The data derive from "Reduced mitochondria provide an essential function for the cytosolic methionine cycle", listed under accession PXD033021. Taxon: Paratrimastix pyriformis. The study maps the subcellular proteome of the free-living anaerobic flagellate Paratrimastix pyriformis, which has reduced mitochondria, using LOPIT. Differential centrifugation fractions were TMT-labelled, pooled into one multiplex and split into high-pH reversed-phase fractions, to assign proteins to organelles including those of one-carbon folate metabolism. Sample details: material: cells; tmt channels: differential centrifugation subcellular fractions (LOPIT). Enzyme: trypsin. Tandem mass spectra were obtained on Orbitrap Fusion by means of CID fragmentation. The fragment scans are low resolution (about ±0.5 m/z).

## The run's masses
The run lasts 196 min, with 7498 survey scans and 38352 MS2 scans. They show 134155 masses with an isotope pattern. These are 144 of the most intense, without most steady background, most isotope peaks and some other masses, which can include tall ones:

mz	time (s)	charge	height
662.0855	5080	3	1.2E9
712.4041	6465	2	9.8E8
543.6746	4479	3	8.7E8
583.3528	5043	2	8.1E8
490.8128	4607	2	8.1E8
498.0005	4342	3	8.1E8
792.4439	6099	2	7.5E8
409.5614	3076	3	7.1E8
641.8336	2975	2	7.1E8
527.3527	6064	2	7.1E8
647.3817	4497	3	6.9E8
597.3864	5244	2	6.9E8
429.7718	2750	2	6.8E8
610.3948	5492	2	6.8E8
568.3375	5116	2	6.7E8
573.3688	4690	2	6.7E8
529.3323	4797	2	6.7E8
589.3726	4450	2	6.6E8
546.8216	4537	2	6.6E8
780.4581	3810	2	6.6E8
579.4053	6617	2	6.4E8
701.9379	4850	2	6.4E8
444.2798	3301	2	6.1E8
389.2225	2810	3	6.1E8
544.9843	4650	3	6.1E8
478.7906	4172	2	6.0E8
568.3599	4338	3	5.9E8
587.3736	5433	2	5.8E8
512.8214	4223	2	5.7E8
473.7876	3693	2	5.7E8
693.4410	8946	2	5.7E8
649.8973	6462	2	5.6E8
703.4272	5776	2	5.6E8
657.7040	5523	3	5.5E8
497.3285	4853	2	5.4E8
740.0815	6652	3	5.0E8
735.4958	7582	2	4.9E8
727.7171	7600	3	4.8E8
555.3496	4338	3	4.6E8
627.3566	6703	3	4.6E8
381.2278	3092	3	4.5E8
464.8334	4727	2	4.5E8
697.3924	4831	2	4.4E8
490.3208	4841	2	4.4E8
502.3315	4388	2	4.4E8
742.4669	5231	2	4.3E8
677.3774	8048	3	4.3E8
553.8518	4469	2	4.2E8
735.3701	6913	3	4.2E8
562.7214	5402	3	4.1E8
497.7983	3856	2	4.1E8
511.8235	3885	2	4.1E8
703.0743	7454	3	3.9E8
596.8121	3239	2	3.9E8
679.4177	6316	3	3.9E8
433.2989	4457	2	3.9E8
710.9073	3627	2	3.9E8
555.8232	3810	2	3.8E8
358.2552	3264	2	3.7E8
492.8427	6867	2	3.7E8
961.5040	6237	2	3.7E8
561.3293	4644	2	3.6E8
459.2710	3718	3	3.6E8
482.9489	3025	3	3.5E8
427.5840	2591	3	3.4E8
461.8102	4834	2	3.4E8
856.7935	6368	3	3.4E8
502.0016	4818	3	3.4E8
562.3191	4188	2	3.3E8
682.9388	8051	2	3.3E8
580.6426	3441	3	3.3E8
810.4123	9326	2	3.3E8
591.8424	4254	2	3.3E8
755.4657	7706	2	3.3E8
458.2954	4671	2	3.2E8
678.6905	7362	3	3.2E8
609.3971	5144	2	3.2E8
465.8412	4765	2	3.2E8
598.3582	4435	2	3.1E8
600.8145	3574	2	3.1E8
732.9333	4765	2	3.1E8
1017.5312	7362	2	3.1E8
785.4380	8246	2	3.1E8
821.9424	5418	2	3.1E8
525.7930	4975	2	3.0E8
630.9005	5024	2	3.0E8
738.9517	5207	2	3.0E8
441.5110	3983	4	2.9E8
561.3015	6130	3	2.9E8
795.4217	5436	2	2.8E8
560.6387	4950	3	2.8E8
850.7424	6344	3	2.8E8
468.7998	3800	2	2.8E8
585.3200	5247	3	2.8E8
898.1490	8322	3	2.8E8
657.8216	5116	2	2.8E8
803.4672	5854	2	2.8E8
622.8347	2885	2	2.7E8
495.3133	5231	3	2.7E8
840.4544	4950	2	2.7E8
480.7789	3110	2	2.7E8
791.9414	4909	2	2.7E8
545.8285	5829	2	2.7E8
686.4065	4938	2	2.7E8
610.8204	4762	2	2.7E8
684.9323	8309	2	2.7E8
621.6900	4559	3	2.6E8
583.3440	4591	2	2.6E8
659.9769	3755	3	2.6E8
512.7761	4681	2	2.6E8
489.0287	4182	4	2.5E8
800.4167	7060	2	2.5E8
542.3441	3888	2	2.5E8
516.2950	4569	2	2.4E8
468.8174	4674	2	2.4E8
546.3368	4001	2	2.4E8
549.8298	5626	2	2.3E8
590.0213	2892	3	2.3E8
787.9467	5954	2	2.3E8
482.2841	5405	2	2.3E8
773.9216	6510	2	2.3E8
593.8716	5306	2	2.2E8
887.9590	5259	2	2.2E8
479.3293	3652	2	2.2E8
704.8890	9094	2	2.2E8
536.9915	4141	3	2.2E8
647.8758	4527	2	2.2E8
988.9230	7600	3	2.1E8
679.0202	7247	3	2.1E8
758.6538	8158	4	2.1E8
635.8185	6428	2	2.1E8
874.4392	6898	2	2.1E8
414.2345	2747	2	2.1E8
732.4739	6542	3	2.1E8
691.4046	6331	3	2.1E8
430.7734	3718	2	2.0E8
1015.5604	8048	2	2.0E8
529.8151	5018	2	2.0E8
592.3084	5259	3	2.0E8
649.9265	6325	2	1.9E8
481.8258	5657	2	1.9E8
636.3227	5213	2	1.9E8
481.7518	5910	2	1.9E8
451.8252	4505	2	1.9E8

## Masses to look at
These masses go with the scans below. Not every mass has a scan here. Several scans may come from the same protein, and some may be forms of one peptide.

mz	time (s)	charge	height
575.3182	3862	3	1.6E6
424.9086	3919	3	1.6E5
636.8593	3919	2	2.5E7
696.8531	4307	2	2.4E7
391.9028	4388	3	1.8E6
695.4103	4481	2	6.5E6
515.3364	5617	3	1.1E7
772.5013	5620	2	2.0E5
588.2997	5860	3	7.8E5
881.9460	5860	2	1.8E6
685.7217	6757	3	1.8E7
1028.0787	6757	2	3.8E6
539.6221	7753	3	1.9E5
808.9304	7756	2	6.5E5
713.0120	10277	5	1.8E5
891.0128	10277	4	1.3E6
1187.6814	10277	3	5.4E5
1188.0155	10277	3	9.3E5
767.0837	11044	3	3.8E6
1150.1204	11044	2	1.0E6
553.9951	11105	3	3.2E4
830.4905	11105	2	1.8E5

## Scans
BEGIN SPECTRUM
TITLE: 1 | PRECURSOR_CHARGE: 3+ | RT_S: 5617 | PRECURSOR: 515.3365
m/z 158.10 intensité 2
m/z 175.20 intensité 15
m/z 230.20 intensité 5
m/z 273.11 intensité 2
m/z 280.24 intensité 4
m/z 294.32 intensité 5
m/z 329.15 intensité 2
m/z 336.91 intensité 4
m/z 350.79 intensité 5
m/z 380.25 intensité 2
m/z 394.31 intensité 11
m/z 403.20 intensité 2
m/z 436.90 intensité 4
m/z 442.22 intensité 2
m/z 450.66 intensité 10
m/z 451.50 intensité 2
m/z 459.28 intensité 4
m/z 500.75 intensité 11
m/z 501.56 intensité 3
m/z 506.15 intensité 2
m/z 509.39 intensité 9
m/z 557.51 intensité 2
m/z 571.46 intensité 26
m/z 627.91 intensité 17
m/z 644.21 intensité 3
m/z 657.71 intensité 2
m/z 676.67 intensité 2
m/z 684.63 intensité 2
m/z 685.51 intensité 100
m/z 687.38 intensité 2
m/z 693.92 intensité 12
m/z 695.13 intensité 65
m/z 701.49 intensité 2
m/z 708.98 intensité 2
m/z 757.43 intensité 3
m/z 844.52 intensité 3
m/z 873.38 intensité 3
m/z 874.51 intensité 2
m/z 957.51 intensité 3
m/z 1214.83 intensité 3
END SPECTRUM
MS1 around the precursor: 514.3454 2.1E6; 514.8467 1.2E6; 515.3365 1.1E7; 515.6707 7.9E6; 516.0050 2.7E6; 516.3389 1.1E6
Ranking:
#1 [TMT6plex]-K[TMT6plex]LSLQLIDR 0.99
Peak assignments: 175.20 = y1, 403.20 = y3, 644.21 = y5, 757.43 = y6, 844.52 = y7, 957.51 = y8, 294.32 = b1²⁺, 350.79 = b2²⁺, 394.31 = b3²⁺, 450.66 = b4²⁺, 571.46 = b6²⁺, 627.91 = b7²⁺, 685.51 = b8²⁺, 158.10 = y1-NH3, 509.39 = precursor-H2O³⁺

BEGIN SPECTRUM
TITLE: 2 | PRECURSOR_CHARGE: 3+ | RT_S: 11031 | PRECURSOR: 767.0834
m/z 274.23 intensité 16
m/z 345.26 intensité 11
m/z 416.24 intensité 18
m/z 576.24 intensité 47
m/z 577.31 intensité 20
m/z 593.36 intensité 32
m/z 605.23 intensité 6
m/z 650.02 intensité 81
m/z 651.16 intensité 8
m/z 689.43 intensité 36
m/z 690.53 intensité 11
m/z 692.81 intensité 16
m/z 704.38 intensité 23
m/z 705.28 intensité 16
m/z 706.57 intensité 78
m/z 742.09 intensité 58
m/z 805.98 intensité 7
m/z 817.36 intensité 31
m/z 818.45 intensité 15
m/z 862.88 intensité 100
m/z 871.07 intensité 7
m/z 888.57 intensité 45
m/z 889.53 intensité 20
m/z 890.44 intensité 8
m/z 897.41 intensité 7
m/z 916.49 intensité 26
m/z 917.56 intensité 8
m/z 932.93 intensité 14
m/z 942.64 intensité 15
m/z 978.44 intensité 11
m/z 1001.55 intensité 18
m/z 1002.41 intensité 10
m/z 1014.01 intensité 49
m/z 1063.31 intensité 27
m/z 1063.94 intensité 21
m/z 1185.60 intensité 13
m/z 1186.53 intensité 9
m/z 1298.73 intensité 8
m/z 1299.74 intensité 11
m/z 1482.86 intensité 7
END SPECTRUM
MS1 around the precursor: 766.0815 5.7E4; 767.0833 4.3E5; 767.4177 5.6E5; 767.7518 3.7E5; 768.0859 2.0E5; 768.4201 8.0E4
Ranking:
#1 [TMT6plex]-LFDVPDPDGLLAQIC[Carbamidomethyl]AAVR 0.99
Peak assignments: 274.23 = y2, 345.26 = y3, 416.24 = y4, 576.24 = y5, 689.43 = y6, 817.36 = y7, 888.57 = y8, 1001.55 = y9, 692.81 = y13²⁺, 605.23 = b3, 704.38 = b4, 916.49 = b6, 1185.60 = b9, 593.36 = b9²⁺, 1298.73 = b10, 650.02 = b10²⁺, 706.57 = b11²⁺, 1482.86 = b12, 742.09 = b12²⁺, 805.98 = b13²⁺, 862.88 = b14²⁺, 942.64 = b15²⁺, 1014.01 = b17²⁺, 1063.31 = b18²⁺, 897.41 = y17-NH3²⁺, 690.53 = y6 M+1, 818.45 = y7 M+1, 889.53 = y8 M+1, 917.56 = b6 M+1, 1002.41 = y9 M+1, 1186.53 = b9 M+1

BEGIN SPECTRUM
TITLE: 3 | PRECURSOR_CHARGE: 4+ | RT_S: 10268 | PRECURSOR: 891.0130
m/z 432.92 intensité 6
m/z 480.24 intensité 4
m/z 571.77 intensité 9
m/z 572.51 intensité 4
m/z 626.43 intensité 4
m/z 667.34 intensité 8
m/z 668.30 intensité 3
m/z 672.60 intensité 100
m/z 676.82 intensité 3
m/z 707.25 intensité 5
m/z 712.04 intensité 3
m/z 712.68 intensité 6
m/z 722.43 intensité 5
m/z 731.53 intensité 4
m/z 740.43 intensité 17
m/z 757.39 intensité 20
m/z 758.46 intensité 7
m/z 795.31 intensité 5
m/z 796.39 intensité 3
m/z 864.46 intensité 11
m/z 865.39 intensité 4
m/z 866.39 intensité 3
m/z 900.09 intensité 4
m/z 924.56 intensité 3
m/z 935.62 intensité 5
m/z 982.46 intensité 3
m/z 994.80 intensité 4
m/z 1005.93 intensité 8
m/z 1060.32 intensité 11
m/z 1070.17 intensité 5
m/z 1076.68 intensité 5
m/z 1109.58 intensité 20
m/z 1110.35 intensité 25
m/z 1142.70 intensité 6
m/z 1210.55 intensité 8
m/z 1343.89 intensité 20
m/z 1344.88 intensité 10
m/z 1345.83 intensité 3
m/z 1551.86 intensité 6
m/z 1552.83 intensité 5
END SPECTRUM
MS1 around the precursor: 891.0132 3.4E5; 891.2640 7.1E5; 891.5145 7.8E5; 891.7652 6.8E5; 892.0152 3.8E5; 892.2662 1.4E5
Ranking:
#1 [TMT6plex]-VILAMPQC[Carbamidomethyl]PLAQPAGASALVPPTIAPPSVVPLR 0.90
Peak assignments: 864.46 = y8, 432.92 = y8²⁺, 935.62 = y9, 1343.89 = y13, 672.60 = y13²⁺, 1005.93 = y21²⁺, 1210.55 = y25²⁺, 626.43 = b4, 757.39 = b5, 982.46 = b7, 1142.70 = b8, 571.77 = b8²⁺, 1551.86 = b12, 924.56 = b16²⁺, 1060.32 = b19²⁺, 1109.58 = b20²⁺, 994.80 = b18-H2O²⁺, 740.43 = b5-NH3 or b20³⁺, 758.46 = b5 M+1, 865.39 = y8 M+1, 1344.88 = y13 M+1, 1552.83 = b12 M+1

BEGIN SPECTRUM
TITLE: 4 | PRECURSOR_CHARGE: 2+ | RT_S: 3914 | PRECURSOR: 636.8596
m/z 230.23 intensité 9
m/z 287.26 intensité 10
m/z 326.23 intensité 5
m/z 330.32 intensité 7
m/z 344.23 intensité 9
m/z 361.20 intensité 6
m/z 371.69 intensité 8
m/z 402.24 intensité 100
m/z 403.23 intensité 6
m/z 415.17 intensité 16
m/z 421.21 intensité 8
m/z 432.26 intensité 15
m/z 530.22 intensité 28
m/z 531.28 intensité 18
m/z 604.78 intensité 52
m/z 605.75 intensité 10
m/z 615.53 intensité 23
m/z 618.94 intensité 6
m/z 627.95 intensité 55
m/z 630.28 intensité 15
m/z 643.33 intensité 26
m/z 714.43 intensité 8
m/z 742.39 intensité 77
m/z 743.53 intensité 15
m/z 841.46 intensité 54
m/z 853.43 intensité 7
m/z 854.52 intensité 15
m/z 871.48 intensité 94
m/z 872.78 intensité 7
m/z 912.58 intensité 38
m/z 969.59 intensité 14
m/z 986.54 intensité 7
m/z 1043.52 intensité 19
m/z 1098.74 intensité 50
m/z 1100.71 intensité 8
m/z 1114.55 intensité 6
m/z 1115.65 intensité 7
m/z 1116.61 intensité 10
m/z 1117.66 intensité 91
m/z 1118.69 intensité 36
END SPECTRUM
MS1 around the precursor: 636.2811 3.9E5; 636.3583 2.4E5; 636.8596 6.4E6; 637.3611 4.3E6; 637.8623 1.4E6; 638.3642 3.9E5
Ranking:
#1 [TMT6plex]-GDQLVVAGER 0.99
Peak assignments: 361.20 = y3, 432.26 = y4, 531.28 = y5, 630.28 = y6, 871.48 = y8, 986.54 = y9, 287.26 = b1, 402.24 = b2, 530.22 = b3, 643.33 = b4, 742.39 = b5, 841.46 = b6, 912.58 = b7, 969.59 = b8, 1098.74 = b9, 344.23 = y3-NH3, 415.17 = y4-NH3, 853.43 = y8-H2O, 854.52 = y8-NH3, 714.43 = a5, 627.95 = precursor-H2O²⁺, 403.23 = b2 M+1

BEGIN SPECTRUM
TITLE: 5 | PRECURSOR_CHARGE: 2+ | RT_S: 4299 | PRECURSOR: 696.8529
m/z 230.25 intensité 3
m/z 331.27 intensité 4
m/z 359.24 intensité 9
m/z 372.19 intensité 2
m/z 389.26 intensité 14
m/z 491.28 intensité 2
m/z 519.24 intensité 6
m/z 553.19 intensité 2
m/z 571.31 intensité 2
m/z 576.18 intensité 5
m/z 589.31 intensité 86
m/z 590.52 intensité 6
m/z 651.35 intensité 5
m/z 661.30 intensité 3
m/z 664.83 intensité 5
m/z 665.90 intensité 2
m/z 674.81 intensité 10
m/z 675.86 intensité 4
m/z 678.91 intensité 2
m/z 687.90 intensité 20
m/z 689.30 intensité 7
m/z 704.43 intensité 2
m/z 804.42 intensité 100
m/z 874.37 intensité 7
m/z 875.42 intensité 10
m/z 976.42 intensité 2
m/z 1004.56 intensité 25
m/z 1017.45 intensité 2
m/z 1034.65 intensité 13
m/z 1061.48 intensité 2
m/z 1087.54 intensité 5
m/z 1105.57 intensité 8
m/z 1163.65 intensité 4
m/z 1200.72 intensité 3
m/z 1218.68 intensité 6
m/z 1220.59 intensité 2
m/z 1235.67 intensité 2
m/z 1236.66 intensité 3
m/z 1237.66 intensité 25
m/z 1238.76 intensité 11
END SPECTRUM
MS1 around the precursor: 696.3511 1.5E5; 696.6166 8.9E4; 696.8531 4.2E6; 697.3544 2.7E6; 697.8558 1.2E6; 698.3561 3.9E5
Ranking:
#1 [TMT6plex]-EC[Carbamidomethyl]GLDAETLR 0.99
Peak assignments: 389.26 = y3, 589.31 = y5, 704.43 = y6, 874.37 = y8, 1034.65 = y9, 359.24 = b1, 519.24 = b2, 576.18 = b3, 689.30 = b4, 804.42 = b5, 875.42 = b6, 1004.56 = b7, 1105.57 = b8, 1218.68 = b9, 372.19 = y3-NH3, 571.31 = y5-H2O, 1017.45 = y9-NH3, 1087.54 = b8-H2O, 1200.72 = b9-H2O, 331.27 = a1, 491.28 = a2, 661.30 = a4, 976.42 = a7, 687.90 = precursor-H2O²⁺

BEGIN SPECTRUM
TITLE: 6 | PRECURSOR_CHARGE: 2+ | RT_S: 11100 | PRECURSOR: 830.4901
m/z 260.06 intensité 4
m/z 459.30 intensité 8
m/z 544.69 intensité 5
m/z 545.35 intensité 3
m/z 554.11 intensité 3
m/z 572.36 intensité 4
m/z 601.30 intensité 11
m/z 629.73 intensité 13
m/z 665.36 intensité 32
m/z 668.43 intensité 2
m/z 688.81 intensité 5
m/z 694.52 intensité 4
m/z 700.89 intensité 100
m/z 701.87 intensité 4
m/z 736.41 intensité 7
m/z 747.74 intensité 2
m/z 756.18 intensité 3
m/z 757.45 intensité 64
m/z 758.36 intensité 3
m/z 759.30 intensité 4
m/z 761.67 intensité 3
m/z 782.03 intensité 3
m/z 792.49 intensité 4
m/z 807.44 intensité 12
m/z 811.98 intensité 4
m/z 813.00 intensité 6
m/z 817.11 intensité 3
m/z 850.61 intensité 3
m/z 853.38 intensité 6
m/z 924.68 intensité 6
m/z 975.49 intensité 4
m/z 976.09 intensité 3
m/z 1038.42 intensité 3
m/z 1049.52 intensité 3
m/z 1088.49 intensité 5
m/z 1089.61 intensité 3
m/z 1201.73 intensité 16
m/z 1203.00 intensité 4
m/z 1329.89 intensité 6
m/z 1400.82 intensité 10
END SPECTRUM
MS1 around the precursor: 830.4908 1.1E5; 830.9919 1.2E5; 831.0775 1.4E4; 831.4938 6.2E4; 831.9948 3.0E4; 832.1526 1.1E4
Ranking:
#1 [TMT6plex]-LMYVAPALIGAALQ 0.99
Peak assignments: 260.06 = y2, 459.30 = y5, 572.36 = y6, 853.38 = y9, 924.68 = y10, 736.41 = b4, 807.44 = b5, 975.49 = b7, 1088.49 = b8, 1201.73 = b9, 1329.89 = b11, 1400.82 = b12, 668.43 = y7-NH3, 1089.61 = b8 M+1

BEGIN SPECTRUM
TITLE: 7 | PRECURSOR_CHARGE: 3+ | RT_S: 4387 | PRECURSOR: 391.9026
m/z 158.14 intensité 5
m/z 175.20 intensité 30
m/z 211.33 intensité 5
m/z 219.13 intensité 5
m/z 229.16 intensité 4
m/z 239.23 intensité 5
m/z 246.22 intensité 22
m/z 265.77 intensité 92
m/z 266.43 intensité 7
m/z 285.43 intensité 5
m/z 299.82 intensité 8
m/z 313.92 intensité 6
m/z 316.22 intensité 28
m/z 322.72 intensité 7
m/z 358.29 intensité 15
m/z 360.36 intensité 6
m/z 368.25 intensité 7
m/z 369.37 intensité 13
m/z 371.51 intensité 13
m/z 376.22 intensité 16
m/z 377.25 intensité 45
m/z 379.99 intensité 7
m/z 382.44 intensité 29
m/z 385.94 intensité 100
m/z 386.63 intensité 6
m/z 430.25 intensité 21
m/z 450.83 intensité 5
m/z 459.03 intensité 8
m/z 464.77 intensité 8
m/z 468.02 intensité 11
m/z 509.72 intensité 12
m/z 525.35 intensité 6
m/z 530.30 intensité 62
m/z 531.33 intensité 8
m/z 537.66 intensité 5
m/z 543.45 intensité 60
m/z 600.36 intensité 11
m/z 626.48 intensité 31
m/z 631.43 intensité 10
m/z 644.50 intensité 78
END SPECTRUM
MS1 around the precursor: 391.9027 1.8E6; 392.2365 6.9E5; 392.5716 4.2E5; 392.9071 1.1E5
Ranking:
#1 [TMT6plex]-LSLTHFAR 0.99
Peak assignments: 175.20 = y1, 246.22 = y2, 530.30 = y4, 265.77 = y4²⁺, 631.43 = y5, 316.22 = y5²⁺, 430.25 = b2, 543.45 = b3, 644.50 = b4, 322.72 = b4²⁺, 464.77 = b6²⁺, 158.14 = y1-NH3, 229.16 = y2-NH3, 376.22 = y3-NH3, 525.35 = b3-H2O, 626.48 = b4-H2O, 313.92 = b4-H2O²⁺, 382.44 = b5-H2O²⁺, 385.94 = precursor-H2O³⁺, 531.33 = y4 M+1

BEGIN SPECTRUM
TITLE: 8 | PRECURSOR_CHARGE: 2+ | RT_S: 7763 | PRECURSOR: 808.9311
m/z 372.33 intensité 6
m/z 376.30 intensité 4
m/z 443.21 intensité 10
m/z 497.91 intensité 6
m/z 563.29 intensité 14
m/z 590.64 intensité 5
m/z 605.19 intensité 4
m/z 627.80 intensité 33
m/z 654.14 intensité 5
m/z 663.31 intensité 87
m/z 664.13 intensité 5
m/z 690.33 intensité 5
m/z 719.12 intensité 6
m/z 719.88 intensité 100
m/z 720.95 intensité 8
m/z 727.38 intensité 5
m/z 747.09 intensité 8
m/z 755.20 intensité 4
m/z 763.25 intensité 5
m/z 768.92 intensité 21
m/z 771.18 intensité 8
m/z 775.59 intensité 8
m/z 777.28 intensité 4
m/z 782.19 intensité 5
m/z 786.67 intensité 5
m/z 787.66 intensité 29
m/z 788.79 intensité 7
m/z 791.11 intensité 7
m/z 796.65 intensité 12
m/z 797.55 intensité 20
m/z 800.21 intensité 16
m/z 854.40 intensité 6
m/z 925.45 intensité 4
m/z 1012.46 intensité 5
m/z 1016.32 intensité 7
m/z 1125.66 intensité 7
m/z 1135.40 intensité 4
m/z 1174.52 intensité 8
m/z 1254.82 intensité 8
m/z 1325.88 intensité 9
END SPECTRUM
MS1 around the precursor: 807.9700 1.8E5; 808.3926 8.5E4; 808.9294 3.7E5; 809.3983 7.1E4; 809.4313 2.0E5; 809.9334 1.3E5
Ranking:
#1 [TMT6plex]-AAAPGSAVSALEAIC[Carbamidomethyl] 0.90
Peak assignments: 605.19 = y5, 763.25 = y7, 1174.52 = y12, 372.33 = b2, 443.21 = b3, 854.40 = b8, 1012.46 = b10, 1125.66 = b11, 1254.82 = b12, 1325.88 = b13, 727.38 = a7, 800.21 = precursor-H2O²⁺

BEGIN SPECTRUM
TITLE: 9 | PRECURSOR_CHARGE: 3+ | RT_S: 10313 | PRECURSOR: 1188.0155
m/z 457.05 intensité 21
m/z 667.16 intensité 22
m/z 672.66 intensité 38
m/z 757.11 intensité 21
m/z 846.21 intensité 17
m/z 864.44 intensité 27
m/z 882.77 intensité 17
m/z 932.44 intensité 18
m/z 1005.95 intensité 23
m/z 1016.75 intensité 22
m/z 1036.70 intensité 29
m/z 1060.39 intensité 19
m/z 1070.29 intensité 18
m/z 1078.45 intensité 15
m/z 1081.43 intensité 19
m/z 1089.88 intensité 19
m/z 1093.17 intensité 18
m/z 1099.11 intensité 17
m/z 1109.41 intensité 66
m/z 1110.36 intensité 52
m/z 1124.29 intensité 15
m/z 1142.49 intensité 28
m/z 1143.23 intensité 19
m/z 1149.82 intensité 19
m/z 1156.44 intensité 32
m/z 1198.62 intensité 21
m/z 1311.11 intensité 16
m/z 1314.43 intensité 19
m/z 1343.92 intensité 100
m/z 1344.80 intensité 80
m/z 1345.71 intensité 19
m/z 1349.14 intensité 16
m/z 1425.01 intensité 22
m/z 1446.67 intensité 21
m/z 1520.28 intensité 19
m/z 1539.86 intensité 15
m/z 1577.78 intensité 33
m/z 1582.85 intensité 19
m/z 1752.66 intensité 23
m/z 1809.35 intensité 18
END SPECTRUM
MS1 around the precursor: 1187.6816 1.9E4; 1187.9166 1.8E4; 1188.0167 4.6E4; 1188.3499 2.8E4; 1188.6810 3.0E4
Ranking:
#1 [TMT6plex]-VILAMPQC[Carbamidomethyl]PLAQPAGASALVPPTIAPPSVVPLR via the M+1 peak 0.60
#2 another sequence or form 0.40
Peak assignments: 864.44 = y8, 1149.82 = y11, 1343.92 = y13, 672.66 = y13²⁺, 1005.95 = y21²⁺, 1142.49 = b8, 1109.41 = b20²⁺, 1349.14 = b25²⁺, 1446.67 = b27²⁺, 1344.80 = y13 M+1

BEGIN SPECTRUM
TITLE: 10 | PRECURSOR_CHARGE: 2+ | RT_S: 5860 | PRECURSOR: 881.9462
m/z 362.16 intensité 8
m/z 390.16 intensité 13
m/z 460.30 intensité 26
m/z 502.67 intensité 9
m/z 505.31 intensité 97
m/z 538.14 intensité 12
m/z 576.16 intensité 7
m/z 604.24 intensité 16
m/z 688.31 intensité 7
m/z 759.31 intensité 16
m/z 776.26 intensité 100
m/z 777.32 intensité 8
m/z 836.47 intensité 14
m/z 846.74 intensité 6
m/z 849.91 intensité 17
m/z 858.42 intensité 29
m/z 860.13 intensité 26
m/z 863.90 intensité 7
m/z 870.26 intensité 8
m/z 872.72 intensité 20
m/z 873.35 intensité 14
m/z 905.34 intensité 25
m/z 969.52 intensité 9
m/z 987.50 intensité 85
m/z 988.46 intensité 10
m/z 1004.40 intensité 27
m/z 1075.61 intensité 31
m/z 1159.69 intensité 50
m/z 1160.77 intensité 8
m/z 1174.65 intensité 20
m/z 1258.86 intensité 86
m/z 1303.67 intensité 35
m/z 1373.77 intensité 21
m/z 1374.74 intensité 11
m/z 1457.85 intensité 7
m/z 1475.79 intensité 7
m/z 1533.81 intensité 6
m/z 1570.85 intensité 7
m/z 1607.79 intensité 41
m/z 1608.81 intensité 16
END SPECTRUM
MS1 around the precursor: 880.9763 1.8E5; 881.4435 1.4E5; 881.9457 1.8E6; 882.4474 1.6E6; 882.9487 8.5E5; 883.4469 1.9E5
Ranking:
#1 [TMT6plex]-C[Carbamidomethyl]DVGDEVAVEATLR 0.99
Peak assignments: 460.30 = y4, 688.31 = y6, 759.31 = y7, 858.42 = y8, 987.50 = y9, 1159.69 = y11, 1258.86 = y12, 1373.77 = y13, 390.16 = b1, 505.31 = b2, 604.24 = b3, 776.26 = b5, 905.34 = b6, 1004.40 = b7, 1075.61 = b8, 1174.65 = b9, 1303.67 = b10, 1475.79 = b12, 969.52 = y9-H2O, 1457.85 = b12-H2O, 1570.85 = b13-H2O, 362.16 = a1, 576.16 = a3, 872.72 = precursor-H2O²⁺, 777.32 = b5 M+1, 988.46 = y9 M+1, 1160.77 = y11 M+1

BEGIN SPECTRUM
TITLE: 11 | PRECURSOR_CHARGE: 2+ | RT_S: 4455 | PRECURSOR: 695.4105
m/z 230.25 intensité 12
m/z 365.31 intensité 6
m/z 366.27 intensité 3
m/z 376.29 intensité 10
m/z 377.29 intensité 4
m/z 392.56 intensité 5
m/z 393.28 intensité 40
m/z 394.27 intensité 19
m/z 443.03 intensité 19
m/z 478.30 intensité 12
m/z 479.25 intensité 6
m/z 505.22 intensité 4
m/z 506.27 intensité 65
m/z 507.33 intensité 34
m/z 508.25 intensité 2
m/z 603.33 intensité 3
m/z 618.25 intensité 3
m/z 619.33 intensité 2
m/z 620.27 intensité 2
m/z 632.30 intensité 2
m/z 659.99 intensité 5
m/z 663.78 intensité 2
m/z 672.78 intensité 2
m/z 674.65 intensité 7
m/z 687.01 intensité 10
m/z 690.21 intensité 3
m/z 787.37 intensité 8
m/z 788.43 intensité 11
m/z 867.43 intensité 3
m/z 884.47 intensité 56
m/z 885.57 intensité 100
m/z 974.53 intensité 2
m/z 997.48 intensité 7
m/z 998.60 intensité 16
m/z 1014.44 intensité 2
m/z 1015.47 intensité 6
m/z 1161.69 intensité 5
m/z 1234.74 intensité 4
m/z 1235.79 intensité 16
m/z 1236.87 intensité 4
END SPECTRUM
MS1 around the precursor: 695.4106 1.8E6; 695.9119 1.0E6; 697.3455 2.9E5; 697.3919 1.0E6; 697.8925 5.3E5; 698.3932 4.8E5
Ranking:
#1 [TMT6plex]-YLPPANEK[TMT6plex] 0.99
Peak assignments: 376.29 = y1, 505.22 = y2, 690.21 = y4, 787.37 = y5, 884.47 = y6, 443.03 = y6²⁺, 393.28 = b1, 506.27 = b2, 603.33 = b3, 885.57 = b6, 1014.44 = b7, 365.31 = a1, 478.30 = a2, 377.29 = y1 M+1

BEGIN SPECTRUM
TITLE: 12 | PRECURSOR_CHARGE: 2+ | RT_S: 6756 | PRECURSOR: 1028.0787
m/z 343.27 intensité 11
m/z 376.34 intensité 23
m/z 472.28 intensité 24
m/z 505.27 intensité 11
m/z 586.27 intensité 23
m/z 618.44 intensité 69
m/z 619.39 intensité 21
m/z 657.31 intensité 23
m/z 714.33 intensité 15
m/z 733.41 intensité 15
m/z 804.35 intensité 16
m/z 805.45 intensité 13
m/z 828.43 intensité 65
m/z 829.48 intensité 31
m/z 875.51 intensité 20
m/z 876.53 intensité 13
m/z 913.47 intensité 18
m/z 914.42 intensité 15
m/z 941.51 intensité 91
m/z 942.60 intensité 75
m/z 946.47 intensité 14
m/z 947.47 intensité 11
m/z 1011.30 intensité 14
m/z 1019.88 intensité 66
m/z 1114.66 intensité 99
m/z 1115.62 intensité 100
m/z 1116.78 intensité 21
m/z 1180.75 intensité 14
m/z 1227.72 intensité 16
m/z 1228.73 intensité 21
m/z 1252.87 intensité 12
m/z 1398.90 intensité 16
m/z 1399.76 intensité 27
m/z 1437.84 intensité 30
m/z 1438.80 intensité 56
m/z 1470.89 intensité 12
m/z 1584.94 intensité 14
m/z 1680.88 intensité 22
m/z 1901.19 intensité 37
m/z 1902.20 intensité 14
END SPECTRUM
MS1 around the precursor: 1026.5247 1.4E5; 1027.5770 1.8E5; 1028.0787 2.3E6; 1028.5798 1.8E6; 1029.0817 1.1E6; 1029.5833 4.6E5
Ranking:
#1 [TMT6plex]-LENAGNLPAAAADLEK[TMT6plex] 0.99
Peak assignments: 376.34 = y1, 505.27 = y2, 618.44 = y3, 733.41 = y4, 804.35 = y5, 875.51 = y6, 946.47 = y7, 1114.66 = y9, 1227.72 = y10, 1398.90 = y12, 343.27 = b1, 472.28 = b2, 586.27 = b3, 657.31 = b4, 714.33 = b5, 828.43 = b6, 941.51 = b7, 1180.75 = b10, 1437.84 = b13, 913.47 = a7, 1019.88 = precursor-NH3²⁺, 619.39 = y3 M+1, 829.48 = b6 M+1, 876.53 = y6 M+1, 947.47 = y7 M+1

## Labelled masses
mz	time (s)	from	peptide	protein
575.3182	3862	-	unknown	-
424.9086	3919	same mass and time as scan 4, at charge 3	[TMT6plex]-GDQLVVAGER	Highly reducing polyketide synthase sdnO (A0ABQ8UFG9)
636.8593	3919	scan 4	[TMT6plex]-GDQLVVAGER	Highly reducing polyketide synthase sdnO (A0ABQ8UFG9)
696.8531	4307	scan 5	[TMT6plex]-EC[Carbamidomethyl]GLDAETLR	Highly reducing polyketide synthase sdnO (A0ABQ8UFG9)
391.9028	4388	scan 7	[TMT6plex]-LSLTHFAR	Highly reducing polyketide synthase sdnO (A0ABQ8UFG9)
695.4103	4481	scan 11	[TMT6plex]-YLPPANEK[TMT6plex]	Highly reducing polyketide synthase sdnO (A0ABQ8UFG9)
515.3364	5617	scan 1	[TMT6plex]-K[TMT6plex]LSLQLIDR	Highly reducing polyketide synthase sdnO (A0ABQ8UFG9)
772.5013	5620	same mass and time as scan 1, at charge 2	[TMT6plex]-K[TMT6plex]LSLQLIDR	Highly reducing polyketide synthase sdnO (A0ABQ8UFG9)
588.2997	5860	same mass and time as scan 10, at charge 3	[TMT6plex]-C[Carbamidomethyl]DVGDEVAVEATLR	Highly reducing polyketide synthase sdnO (A0ABQ8UFG9)
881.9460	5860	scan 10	[TMT6plex]-C[Carbamidomethyl]DVGDEVAVEATLR	Highly reducing polyketide synthase sdnO (A0ABQ8UFG9)
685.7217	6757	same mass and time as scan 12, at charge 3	[TMT6plex]-LENAGNLPAAAADLEK[TMT6plex]	Highly reducing polyketide synthase sdnO (A0ABQ8UFG9)
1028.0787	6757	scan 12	[TMT6plex]-LENAGNLPAAAADLEK[TMT6plex]	Highly reducing polyketide synthase sdnO (A0ABQ8UFG9)
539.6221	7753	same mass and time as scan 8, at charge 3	[TMT6plex]-AAAPGSAVSALEAIC[Carbamidomethyl]	Highly reducing polyketide synthase sdnO (A0ABQ8UFG9)
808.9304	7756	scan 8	[TMT6plex]-AAAPGSAVSALEAIC[Carbamidomethyl]	Highly reducing polyketide synthase sdnO (A0ABQ8UFG9)
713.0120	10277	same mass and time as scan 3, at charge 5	[TMT6plex]-VILAMPQC[Carbamidomethyl]PLAQPAGASALVPPTIAPPSVVPLR	Highly reducing polyketide synthase sdnO (A0ABQ8UFG9)
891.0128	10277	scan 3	[TMT6plex]-VILAMPQC[Carbamidomethyl]PLAQPAGASALVPPTIAPPSVVPLR	Highly reducing polyketide synthase sdnO (A0ABQ8UFG9)
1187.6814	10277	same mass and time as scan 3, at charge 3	[TMT6plex]-VILAMPQC[Carbamidomethyl]PLAQPAGASALVPPTIAPPSVVPLR	Highly reducing polyketide synthase sdnO (A0ABQ8UFG9)
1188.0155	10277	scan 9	[TMT6plex]-VILAMPQC[Carbamidomethyl]PLAQPAGASALVPPTIAPPSVVPLR via the M+1 peak (uncertain)	Highly reducing polyketide synthase sdnO (A0ABQ8UFG9), if the peptide is right
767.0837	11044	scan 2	[TMT6plex]-LFDVPDPDGLLAQIC[Carbamidomethyl]AAVR	Highly reducing polyketide synthase sdnO (A0ABQ8UFG9)
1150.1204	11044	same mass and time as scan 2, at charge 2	[TMT6plex]-LFDVPDPDGLLAQIC[Carbamidomethyl]AAVR	Highly reducing polyketide synthase sdnO (A0ABQ8UFG9)
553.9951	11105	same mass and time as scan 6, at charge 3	[TMT6plex]-LMYVAPALIGAALQ	Highly reducing polyketide synthase sdnO (A0ABQ8UFG9)
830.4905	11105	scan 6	[TMT6plex]-LMYVAPALIGAALQ	Highly reducing polyketide synthase sdnO (A0ABQ8UFG9)

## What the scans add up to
- Scans 1, 2, 3, 4, 5, 6, 7, 8, 10, 11 and 12: 11 peptides of Highly reducing polyketide synthase sdnO (PAPYR_8743, A0ABQ8UFG9). These scans cover residues 2336-2343, 2355-2368, 2408-2440, 2583-2596, 2863-2878, 2938-2946, 3129-3138, 3204-3222, 3239-3248, 3269-3283 and 3334-3341 of its 3497 residues. Scan 9 may belong here too.